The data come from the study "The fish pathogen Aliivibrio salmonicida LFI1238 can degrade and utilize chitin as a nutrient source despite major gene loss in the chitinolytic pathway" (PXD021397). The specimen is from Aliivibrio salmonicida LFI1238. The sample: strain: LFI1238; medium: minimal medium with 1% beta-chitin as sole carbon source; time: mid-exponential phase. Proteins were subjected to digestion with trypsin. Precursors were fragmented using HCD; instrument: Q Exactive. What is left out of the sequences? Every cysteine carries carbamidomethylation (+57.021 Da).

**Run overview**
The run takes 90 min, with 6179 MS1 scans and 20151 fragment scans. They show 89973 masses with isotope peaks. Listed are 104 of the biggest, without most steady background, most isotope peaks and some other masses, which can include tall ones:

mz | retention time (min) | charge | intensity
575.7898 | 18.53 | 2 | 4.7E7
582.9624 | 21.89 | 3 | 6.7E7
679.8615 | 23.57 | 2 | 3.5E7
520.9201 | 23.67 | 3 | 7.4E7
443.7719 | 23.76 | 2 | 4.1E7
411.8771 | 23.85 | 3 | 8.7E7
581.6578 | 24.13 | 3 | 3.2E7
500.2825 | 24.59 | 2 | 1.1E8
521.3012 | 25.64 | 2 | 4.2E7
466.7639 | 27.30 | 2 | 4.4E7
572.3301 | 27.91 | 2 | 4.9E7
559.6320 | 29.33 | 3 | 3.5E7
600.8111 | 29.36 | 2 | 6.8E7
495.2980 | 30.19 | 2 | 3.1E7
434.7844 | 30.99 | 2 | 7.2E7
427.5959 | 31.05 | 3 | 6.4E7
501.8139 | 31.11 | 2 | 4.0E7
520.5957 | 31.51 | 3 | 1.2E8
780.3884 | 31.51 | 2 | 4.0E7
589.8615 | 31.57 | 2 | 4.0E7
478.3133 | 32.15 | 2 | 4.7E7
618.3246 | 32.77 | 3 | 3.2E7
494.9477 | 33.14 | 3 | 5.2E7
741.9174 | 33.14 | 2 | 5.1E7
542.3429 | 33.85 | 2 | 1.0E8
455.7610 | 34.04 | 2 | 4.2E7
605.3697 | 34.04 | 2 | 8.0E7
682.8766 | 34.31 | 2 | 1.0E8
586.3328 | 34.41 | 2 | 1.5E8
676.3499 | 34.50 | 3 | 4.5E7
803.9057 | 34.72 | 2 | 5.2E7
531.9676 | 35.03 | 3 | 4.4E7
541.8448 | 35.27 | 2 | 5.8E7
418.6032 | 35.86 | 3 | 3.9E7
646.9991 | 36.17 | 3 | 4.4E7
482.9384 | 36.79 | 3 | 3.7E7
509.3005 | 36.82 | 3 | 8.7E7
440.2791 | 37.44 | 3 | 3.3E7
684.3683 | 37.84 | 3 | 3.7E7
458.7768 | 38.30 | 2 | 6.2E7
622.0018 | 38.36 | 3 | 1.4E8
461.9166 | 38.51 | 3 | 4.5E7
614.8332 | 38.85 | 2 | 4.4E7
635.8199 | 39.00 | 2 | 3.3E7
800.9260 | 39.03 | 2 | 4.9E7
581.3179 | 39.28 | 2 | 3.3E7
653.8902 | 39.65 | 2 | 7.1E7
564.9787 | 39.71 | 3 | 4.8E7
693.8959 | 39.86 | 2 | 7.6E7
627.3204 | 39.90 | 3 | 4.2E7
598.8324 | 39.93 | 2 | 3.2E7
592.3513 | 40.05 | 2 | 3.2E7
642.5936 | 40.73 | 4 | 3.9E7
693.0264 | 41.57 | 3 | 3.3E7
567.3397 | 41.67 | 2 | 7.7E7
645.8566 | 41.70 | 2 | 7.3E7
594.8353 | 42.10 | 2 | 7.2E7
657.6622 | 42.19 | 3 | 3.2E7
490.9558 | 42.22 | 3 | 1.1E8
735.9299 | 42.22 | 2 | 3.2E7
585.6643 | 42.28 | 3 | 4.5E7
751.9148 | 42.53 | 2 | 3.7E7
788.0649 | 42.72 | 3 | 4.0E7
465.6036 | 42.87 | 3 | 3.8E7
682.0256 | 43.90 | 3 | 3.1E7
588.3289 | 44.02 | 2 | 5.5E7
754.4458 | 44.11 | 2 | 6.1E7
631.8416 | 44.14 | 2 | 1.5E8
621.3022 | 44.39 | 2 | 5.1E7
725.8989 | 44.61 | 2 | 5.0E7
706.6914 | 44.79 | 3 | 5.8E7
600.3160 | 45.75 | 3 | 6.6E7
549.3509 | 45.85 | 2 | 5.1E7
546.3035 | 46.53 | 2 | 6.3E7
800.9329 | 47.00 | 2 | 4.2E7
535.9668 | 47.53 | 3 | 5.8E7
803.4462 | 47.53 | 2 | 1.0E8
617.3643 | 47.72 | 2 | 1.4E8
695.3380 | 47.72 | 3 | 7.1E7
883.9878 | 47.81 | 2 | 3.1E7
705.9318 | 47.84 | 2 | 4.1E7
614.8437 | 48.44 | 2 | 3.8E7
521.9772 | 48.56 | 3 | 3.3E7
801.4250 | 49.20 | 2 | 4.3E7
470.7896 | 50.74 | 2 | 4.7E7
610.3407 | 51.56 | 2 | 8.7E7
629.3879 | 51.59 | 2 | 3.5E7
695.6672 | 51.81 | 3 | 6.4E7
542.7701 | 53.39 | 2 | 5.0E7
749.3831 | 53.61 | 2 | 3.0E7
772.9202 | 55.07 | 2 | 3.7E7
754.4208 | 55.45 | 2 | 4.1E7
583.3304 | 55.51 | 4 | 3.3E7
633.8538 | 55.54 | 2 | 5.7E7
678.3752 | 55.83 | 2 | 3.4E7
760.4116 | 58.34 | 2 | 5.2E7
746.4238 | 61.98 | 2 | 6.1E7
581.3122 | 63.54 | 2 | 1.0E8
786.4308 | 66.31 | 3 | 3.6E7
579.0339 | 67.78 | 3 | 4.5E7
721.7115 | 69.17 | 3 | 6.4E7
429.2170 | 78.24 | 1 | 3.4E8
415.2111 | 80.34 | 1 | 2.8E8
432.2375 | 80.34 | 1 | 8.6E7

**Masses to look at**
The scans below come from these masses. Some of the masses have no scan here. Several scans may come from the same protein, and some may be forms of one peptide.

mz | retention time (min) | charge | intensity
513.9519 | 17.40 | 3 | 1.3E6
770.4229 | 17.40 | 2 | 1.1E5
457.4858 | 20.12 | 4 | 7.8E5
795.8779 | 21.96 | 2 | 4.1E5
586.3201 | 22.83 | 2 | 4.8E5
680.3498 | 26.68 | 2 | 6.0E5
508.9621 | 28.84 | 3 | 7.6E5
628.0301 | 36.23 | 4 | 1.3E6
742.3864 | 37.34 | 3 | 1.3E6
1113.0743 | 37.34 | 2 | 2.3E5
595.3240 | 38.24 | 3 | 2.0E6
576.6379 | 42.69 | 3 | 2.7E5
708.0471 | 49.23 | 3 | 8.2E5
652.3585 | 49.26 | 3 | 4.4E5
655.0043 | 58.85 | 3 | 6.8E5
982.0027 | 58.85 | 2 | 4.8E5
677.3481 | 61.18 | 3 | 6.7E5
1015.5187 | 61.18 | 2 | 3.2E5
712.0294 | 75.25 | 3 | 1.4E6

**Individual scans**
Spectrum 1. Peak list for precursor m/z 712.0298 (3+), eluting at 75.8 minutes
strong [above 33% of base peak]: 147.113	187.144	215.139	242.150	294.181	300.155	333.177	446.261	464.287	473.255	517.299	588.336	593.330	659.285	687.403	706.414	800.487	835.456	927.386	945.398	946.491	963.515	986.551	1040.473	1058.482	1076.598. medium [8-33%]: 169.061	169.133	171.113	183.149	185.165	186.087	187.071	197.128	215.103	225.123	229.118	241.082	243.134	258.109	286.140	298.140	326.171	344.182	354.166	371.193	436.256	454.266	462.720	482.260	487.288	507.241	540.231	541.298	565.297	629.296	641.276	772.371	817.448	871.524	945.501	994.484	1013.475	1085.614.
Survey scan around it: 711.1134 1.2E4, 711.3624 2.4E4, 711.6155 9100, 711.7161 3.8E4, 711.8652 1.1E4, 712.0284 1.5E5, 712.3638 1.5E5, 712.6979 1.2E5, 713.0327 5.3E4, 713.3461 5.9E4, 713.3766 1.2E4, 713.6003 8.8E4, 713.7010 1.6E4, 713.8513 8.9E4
Rank 1: unidentified

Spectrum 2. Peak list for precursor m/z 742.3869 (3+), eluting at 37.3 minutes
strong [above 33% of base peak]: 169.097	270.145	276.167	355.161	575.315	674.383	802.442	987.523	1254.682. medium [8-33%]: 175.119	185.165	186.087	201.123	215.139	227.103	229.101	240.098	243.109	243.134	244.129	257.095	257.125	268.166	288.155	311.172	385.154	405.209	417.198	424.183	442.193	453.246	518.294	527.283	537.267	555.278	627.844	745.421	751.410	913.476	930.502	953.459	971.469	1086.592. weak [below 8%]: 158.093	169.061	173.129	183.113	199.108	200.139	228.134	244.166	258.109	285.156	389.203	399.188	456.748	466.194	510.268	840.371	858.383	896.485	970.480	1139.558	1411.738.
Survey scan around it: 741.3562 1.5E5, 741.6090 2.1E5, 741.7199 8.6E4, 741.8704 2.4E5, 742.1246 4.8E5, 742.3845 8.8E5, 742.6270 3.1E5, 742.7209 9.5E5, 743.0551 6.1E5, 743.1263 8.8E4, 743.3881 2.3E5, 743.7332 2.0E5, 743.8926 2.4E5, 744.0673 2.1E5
Rank 1: SSIEPEQSLPAVGQGAVGIETR (confident)
Marked peaks: y5 at 575.32, y8 at 802.44, y10 at 987.52, internal PEQ at 355.16, y6 at 674.38, y2 at 276.17, y13 at 1254.68, b3-H2O at 270.15, internal PA at 169.10, internal IE at 243.13, internal EP at 227.10, y7 at 745.42, b4 at 417.20, y3 at 405.21, y13^2+ at 627.84, internal EQ-H2O at 240.10, y9 at 930.50, internal PAV at 268.17, y1 at 175.12, y11 at 1086.59, b3 at 288.16, internal PEQSL at 555.28, internal GQ at 186.09, b9 at 971.47, y4 at 518.29, internal PEQS at 442.19, b9-H2O at 953.46, internal IE-CO at 215.14, internal PAVGQ at 453.25, internal GQG at 243.11, y9-NH3 at 913.48, internal QGA at 257.13, internal SI at 201.12, y9-H2O^2+ at 456.75, b11 at 1139.56, internal SI-CO at 173.13, b4-H2O at 399.19, internal VGQ at 285.16, internal SI-H2O at 183.11, b8-H2O at 840.37, a4 at 389.20, internal EP-CO at 199.11, y1-NH3 at 158.09, internal AVG at 228.13, b8 at 858.38, internal EQ at 258.11, internal PAVGQG at 510.27

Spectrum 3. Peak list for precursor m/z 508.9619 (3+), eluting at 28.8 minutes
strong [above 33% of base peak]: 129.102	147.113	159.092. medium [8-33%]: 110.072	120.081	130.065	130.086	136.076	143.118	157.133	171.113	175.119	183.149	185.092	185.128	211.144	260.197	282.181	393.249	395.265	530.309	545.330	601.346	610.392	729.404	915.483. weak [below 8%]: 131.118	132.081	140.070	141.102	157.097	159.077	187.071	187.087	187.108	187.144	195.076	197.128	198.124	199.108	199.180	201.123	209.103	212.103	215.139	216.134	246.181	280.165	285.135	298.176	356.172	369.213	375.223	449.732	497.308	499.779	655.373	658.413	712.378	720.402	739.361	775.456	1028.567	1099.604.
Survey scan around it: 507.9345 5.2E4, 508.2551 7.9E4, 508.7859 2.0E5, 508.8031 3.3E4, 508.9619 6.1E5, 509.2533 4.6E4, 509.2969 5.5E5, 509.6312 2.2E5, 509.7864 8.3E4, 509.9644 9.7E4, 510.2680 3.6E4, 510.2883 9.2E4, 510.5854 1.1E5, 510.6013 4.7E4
Rank 1: KSPLALWQAHFVK (confident)
Marked peaks: y1-H2O at 129.10, imm. W at 159.09, y1 at 147.11, imm. F at 120.08, imm. H at 110.07, internal PLA at 282.18, y1-NH3 at 130.09, internal PL-CO at 183.15, internal PL at 211.14, y5 at 601.35, internal LA-CO at 157.13, y7 at 915.48, internal SP at 185.09, y6 at 729.40, internal PLAL at 395.27, y3 at 393.25, internal LA at 185.13, b6 at 610.39, y4 at 530.31, b5 at 497.31, b3^2+ at 157.10, internal HF at 285.14, internal SPLA at 369.21, y6-NH3 at 712.38, b2 at 216.13, internal AHF at 356.17, internal SPL at 298.18, internal AH at 209.10, y9 at 1099.60, y2 at 246.18, b2-H2O at 198.12, y3^2+ at 197.13, internal SPL-H2O at 280.17, b2-NH3 at 199.11, y8 at 1028.57, y11^2+ at 655.37, y7-NH3^2+ at 449.73

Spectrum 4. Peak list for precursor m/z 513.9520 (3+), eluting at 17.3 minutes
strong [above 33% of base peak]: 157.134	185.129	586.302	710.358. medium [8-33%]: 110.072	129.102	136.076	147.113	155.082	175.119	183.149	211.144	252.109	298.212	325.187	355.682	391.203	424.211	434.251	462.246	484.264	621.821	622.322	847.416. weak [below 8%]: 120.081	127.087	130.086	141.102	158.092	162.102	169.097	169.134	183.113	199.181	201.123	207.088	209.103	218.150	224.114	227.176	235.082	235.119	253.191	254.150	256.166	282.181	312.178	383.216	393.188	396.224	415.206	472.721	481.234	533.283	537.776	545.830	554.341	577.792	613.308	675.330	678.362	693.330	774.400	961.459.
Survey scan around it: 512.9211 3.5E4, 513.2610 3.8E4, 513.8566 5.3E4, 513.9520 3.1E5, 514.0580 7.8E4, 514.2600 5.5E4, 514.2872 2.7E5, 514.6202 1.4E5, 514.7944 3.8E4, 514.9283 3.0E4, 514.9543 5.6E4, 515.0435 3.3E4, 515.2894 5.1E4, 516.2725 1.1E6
Rank 1: ALLAPLNHPETAHR (confident)
Marked peaks: a2 at 157.13, b2 at 185.13, y6 at 710.36, y10^2+ at 586.30, imm. H at 110.07, y1 at 175.12, b3 at 298.21, y11^2+ M+1 at 622.32, internal PLN at 325.19, internal PL-CO at 183.15, y11^2+ at 621.82, internal PL at 211.14, y7 at 847.42, internal NH at 252.11, y6^2+ at 355.68, internal PLNH at 462.25, y4 at 484.26, y7^2+ at 424.21, y8 at 961.46, y8^2+ at 481.23, y12^2+ at 678.36, y9^2+ at 537.78, y5 at 613.31, internal AP-CO at 141.10, y10-NH3^2+ at 577.79, internal NH-CO at 224.11, internal LL at 227.18, y8-NH3^2+ at 472.72, internal AP at 169.10, internal LL-CO at 199.18, y7-H2O^2+ at 415.21, internal AH at 209.10, y6-NH3 at 693.33, y3 at 383.22, y1-NH3 at 158.09, y2 at 312.18, internal HP at 235.12, internal APLN at 396.22, internal LAP at 282.18

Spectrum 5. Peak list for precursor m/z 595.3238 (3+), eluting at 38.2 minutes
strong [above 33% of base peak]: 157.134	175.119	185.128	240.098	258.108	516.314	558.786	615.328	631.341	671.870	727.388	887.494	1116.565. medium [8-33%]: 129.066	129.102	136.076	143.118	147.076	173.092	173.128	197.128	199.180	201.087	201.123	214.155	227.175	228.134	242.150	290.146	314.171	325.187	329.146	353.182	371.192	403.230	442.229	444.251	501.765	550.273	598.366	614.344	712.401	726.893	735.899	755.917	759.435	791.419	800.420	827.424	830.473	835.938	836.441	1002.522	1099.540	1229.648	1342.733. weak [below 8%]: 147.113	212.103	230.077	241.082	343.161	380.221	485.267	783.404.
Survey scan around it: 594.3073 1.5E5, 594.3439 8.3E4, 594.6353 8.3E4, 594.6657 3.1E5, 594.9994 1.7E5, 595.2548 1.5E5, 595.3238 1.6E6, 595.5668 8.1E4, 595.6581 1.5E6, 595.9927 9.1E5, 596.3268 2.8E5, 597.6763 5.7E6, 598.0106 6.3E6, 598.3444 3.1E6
Rank 1: LAEQLLNDGAKDILDR (confident)
Marked peaks: a2 at 157.13, b2 at 185.13, y11^2+ at 615.33, y1 at 175.12, y10^2+ at 558.79, y12^2+ at 671.87, y10 at 1116.57, y8 at 887.49, internal EQ-H2O at 240.10, y4 at 516.31, y5 at 631.34, internal EQ at 258.11, y13-NH3^2+ at 727.39, internal AEQ at 329.15, internal EQL-H2O at 353.18, y9 at 1002.52, y11 at 1229.65, internal AE at 201.09, internal LL-CO at 199.18, y15^2+ M+1 at 836.44, internal GA at 129.07, y14-H2O^2+ at 791.42, y3 at 403.23, y6 at 759.44, y8^2+ at 444.25, y14^2+ at 800.42, y15^2+ at 835.94, y9^2+ at 501.77, y10-NH3 at 1099.54, b4 at 442.23, b3 at 314.17, internal EQL at 371.19, y13^2+ at 735.90, internal QL-CO at 214.16, internal AE-CO at 173.09, internal LL at 227.18, internal QL at 242.15, y10-NH3^2+ at 550.27, y2 at 290.15, y13-H2O^2+ at 726.89, y7 at 830.47, y12 at 1342.73, internal LN at 228.13, y15-NH3^2+ at 827.42, y6^2+ at 380.22, internal LND at 343.16, internal ND at 230.08

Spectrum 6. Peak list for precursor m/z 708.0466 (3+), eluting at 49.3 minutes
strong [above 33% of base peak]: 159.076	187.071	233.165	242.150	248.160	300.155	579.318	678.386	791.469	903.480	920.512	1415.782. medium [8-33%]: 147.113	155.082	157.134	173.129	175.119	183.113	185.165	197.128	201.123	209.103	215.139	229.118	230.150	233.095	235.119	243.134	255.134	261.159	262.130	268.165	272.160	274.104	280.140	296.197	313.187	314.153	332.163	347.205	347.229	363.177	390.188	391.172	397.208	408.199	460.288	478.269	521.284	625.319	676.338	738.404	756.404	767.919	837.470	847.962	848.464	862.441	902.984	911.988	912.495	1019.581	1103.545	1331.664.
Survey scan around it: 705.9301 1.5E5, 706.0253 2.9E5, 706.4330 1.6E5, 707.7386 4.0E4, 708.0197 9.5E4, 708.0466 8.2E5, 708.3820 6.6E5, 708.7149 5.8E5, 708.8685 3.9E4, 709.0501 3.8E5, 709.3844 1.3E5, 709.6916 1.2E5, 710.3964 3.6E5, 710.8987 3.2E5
Rank 1: DALQAAHPGLEVELVTMVTK (confident)
Marked peaks: b2 at 187.07, a2 at 159.08, y5 at 579.32, y2 at 248.16, y13 at 1415.78, y6 at 678.39, b3 at 300.16, y7 at 791.47, internal LQ at 242.15, y8-NH3 at 903.48, y8 at 920.51, internal AAH at 280.14, internal VT at 201.12, y3 at 347.23, b11 at 1103.55, y1 at 147.11, internal AH at 209.10, y4 at 478.27, y16^2+ M+1 at 848.46, internal PGLE at 397.21, internal EV at 229.12, y16^2+ at 847.96, internal AHPG at 363.18, internal LE at 243.13, internal QAAH at 408.20, internal HP at 235.12, internal VTM at 332.16, b13 at 1331.66, internal VT-H2O at 183.11, y17-H2O^2+ at 902.98, y9 at 1019.58, y17^2+ M+1 at 912.50, internal LE-CO at 215.14, y14-H2O^2+ at 767.92, y2-H2O at 230.15, internal PG at 155.08, internal TM at 233.10, internal ALQ at 313.19, internal PGLEVE at 625.32, internal VTM-H2O at 314.15, internal VT-CO at 173.13, y17^2+ at 911.99, a3 at 272.16, internal PGL at 268.17

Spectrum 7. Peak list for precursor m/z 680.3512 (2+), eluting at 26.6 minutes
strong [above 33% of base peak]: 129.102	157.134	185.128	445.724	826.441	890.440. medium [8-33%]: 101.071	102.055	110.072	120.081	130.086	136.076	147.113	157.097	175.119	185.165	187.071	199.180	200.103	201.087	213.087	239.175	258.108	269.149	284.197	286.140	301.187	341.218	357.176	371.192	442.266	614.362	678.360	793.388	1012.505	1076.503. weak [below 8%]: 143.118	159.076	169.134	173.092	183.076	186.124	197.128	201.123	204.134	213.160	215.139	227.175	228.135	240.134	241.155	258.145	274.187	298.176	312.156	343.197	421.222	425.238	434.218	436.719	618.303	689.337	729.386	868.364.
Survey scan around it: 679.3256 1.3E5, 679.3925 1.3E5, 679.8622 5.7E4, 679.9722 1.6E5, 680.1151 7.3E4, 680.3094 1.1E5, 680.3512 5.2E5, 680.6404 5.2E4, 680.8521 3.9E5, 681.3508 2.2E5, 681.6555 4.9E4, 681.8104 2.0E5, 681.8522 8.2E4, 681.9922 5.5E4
Rank 1: ALVGEPDGSIM[+15.9949]VR (confident)
Marked peaks: b2 at 185.13, y8 at 890.44, a2 at 157.13, y8-CH4SO at 826.44, y8^2+ at 445.72, internal VGE at 286.14, y6 at 678.36, imm. E at 102.06, y6-CH4SO at 614.36, y1 at 175.12, b3 at 284.20, y10-CH4SO at 1012.51, y10 at 1076.50, b4 at 341.22, y7 at 793.39, internal GSI at 258.15, y2 at 274.19, internal GSI-H2O at 240.13, y8-H2O^2+ at 436.72, y7-CH4SO at 729.39, y3 at 421.22

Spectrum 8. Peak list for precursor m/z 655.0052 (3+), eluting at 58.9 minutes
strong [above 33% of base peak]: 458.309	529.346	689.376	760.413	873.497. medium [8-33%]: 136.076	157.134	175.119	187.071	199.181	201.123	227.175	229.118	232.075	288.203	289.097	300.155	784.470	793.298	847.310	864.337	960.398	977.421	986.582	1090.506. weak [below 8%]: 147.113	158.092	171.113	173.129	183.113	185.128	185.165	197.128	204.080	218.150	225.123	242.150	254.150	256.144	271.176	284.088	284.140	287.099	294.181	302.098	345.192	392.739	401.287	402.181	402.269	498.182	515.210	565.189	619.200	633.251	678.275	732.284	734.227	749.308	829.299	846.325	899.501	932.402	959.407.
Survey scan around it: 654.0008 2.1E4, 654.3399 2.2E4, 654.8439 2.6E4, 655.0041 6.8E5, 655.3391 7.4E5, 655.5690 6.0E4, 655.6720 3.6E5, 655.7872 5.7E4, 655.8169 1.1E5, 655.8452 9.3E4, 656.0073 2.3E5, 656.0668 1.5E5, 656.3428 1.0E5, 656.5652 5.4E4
Rank 1: LDDGNYDAIILACAGLIR (confident)
Marked peaks: y7 at 760.41, y6 at 689.38, y8 at 873.50, y5 at 529.35, y4 at 458.31, y1 at 175.12, y9 at 986.58, b9 at 977.42, b8 at 864.34, internal DA at 187.07, b8-NH3 at 847.31, internal II-CO at 199.18, internal II at 227.18, imm. Y at 136.08, a2 at 201.12, y2 at 288.20, b10 at 1090.51, b9-NH3 at 960.40, internal AC at 232.08, internal DAI at 300.16, b2 at 229.12, internal CAG at 289.10, b7 at 793.30, internal AI-CO at 157.13, internal AI at 185.13, y2-NH3 at 271.18, y6^2+ at 345.19, b8-H2O at 846.33, b9-H2O at 959.41, internal CAGL at 402.18, internal GL at 171.11, y3 at 401.29, internal AC-CO at 204.08, internal DGN at 287.10, b5 at 515.21, b6 at 678.28, internal AGL at 242.15, b5-NH3 at 498.18, y1-NH3 at 158.09

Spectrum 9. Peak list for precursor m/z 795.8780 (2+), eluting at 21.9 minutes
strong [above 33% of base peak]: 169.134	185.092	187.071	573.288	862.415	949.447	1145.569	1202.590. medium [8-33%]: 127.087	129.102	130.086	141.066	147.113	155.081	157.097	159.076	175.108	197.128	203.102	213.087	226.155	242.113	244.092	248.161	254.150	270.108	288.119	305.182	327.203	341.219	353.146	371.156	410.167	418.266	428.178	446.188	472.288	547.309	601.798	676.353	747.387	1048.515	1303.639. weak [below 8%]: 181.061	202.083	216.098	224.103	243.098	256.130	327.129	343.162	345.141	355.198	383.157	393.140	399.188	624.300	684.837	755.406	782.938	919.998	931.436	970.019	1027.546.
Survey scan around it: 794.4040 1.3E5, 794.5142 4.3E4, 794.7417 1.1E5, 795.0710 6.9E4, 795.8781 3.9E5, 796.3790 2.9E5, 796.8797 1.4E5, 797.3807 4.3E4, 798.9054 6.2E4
Rank 1: GETTGPVSDAEELGTK (confident)
Marked peaks: y9 at 949.45, y11 at 1145.57, y12 at 1202.59, b2 at 187.07, internal TT-H2O at 185.09, y11^2+ at 573.29, internal PV-CO at 169.13, y8 at 862.42, b4-H2O at 371.16, y3 at 305.18, a2 at 159.08, b3-H2O at 270.11, y7 at 747.39, b3 at 288.12, y4 at 418.27, y10 at 1048.52, internal GP at 155.08, b5-H2O at 428.18, y5 at 547.31, y13 at 1303.64, internal PV at 197.13, y1 at 147.11, y1-H2O at 129.10, y6 at 676.35, internal TT-CO at 175.11, internal GPV at 254.15, y1-NH3 at 130.09, y12^2+ at 601.80, internal TT at 203.10, b5 at 446.19, y2 at 248.16, internal GP-CO at 127.09, internal TGPV at 355.20, b7-H2O at 624.30, y9-H2O at 931.44, internal PVSD at 399.19, internal TGP at 256.13

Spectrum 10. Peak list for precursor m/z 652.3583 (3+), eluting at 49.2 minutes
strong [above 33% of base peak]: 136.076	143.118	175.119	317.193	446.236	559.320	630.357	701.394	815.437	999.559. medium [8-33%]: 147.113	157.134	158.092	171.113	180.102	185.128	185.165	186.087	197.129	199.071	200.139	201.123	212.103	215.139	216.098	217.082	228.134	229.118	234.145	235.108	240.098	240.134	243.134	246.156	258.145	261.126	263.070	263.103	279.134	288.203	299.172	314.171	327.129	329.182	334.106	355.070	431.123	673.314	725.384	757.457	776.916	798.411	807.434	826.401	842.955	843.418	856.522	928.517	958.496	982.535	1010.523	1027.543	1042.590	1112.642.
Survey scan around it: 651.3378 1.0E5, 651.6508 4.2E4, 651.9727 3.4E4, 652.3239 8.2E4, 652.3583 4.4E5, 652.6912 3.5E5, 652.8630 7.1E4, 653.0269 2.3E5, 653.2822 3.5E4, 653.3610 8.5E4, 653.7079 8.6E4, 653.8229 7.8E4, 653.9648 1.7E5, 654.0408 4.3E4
Rank 1: GISEQTNLLALNAAIEAAR (confident)
Marked peaks: y6 at 630.36, y8 at 815.44, y5 at 559.32, a2 at 143.12, y4 at 446.24, y7 at 701.39, y1 at 175.12, y3 at 317.19, y10 at 999.56, internal LA at 185.13, b2 at 171.11, internal LA-CO at 157.13, internal NL at 228.13, y9 at 928.52, y1-NH3 at 158.09, internal TN at 216.10, internal SE at 217.08, internal AIE at 314.17, b8 at 843.42, b10 at 1027.54, internal ALN at 299.17, internal NL-CO at 200.14, internal IE-CO at 215.14, internal NA at 186.09, b3 at 258.15, y8-NH3 at 798.41, b8-NH3 at 826.40, y10-NH3 at 982.54, y11 at 1112.64, internal IE at 243.13, b3-H2O at 240.13, internal IS at 201.12, b10-NH3 at 1010.52, internal SE-H2O at 199.07, internal TNL at 329.18, y2 at 246.16

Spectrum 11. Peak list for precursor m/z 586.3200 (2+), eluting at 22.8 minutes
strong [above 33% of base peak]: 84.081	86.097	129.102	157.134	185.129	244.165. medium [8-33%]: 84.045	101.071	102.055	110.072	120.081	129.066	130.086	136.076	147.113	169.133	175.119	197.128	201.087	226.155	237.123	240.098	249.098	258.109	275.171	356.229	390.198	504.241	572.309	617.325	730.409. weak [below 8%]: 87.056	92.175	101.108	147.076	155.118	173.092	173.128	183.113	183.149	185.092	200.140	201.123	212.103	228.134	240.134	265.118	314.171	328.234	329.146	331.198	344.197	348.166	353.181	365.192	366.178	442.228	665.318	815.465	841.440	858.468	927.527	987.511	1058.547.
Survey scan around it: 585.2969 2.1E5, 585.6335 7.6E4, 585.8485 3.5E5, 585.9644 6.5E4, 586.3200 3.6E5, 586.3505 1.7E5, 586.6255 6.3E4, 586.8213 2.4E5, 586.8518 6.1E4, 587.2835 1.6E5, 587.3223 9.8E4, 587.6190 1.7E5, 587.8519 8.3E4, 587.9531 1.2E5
Against scan 5, this peptide measures about 612.32 Da lighter. Recurring here: scan 5's b2, b3 and b4. Shifted by that mass: that scan's y6 to 147.11 (y1 here), y8 to 275.17 (y3 here), y9 to 390.20 (y4 here), y10 to 504.24 (y5 here), y11 to 617.33 (y6 here).
Rank 1: LAEQLLNDGAK (confident)
Marked peaks: imm. L/I at 86.10, imm. K-NH3 at 84.08, y1-H2O at 129.10, a2 at 157.13, b2 at 185.13, y1 at 147.11, y6 at 617.33, y5 at 504.24, y7 at 730.41, y3 at 275.17, imm. E-H2O at 84.05, y1-NH3 at 130.09, imm. E at 102.06, imm. Q at 101.07, y4 at 390.20, b3 at 314.17, internal AEQ at 329.15, imm. K at 101.11, y2-H2O at 200.14, y8 at 858.47, y8-NH3 at 841.44, b4 at 442.23, y9 at 987.51, y2-NH3 at 201.12, y10 at 1058.55, imm. N at 87.06

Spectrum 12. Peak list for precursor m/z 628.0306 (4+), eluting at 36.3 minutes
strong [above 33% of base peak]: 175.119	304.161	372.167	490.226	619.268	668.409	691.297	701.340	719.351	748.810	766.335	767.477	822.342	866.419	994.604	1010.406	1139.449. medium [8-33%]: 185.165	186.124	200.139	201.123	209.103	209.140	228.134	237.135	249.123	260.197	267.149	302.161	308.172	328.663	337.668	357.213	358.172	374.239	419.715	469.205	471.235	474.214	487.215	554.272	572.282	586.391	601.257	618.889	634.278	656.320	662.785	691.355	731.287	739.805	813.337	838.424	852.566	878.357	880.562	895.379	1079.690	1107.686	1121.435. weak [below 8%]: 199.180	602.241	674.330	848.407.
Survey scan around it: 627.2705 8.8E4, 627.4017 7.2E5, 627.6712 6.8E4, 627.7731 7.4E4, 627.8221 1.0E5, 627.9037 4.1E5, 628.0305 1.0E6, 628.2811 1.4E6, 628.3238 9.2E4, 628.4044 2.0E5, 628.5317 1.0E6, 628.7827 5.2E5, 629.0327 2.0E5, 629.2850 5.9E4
Rank 1: no reliable match
Some peaks fit a peptide that may have been co-isolated: RLLIGDVINIK [z=2] - y2 at 260.20, y3 at 374.24, y5 at 586.39, b6 at 668.41, b7 at 767.48, b8 at 880.56, b9 at 994.60, b10 at 1107.69

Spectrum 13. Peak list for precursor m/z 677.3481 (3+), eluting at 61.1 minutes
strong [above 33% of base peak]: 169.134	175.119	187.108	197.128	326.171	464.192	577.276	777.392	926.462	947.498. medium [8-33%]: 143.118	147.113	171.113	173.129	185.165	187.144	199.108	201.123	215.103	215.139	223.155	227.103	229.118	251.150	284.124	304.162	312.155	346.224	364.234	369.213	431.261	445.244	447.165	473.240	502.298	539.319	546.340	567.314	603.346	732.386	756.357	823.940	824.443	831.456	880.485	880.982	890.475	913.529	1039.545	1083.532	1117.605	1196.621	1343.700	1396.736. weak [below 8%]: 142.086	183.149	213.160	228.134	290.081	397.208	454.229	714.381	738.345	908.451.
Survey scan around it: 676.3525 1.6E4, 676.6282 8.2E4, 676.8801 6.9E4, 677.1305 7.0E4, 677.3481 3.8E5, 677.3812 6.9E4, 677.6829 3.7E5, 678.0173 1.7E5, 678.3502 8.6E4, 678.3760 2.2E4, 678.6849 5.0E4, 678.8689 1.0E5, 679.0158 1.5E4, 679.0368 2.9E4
Rank 1: DVPVEFPEGLGLVTICER (confident)
Marked peaks: y6 at 777.39, a2 at 187.11, y4 at 577.28, internal PVE at 326.17, y3 at 464.19, y8 at 947.50, y1 at 175.12, internal PVEF at 473.24, y12 at 1343.70, y7 at 890.48, internal PEG at 284.12, b2 at 215.10, y3-NH3 at 447.17, b3 at 312.16, b10 at 1083.53, y2 at 304.16, y10 at 1117.61, internal PEGLGL at 567.31, internal GLG at 228.13, internal PEGL at 397.21, internal PEGLG at 454.23
Looks chimeric with: HIISIPELSREELELIVETAGNIK [z=4] - y1 at 147.11, b2 at 251.15, b3 at 364.23, y4 at 431.26, y5 at 502.30, y6 at 603.35, y7 at 732.39, y8 at 831.46

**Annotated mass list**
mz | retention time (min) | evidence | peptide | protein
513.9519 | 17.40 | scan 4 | ALLAPLNHPETAHR | hemC
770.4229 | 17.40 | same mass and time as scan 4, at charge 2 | ALLAPLNHPETAHR | hemC
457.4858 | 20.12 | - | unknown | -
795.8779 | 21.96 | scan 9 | GETTGPVSDAEELGTK | hemC
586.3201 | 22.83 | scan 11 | LAEQLLNDGAK | hemC
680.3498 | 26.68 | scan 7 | ALVGEPDGSIM[+15.9949]VR | hemC
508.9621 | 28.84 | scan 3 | KSPLALWQAHFVK | hemC
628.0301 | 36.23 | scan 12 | unknown | -
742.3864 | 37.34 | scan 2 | SSIEPEQSLPAVGQGAVGIETR | hemC
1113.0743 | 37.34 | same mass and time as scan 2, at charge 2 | SSIEPEQSLPAVGQGAVGIETR | hemC
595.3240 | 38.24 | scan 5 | LAEQLLNDGAKDILDR | hemC
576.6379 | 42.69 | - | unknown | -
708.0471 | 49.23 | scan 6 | DALQAAHPGLEVELVTMVTK | hemC
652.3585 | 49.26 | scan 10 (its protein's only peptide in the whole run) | GISEQTNLLALNAAIEAAR | Methyl-accepting chemotaxis protein (B6ELZ9) (rests on one peptide)
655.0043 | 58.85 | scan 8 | LDDGNYDAIILACAGLIR | hemC
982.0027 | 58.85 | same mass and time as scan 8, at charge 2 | LDDGNYDAIILACAGLIR | hemC
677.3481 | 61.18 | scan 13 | DVPVEFPEGLGLVTICER | hemC
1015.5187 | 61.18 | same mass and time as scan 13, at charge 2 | DVPVEFPEGLGLVTICER | hemC
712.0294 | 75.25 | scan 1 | unknown | -

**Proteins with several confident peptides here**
- Scans 2, 3, 4, 5, 6, 7, 8, 9, 11 and 13: 10 peptides of Porphobilinogen deaminase (hemC, B6EPK1). These scans cover residues 13-45, 85-102, 160-177, 186-207, 215-228 and 262-306 of its 311 residues.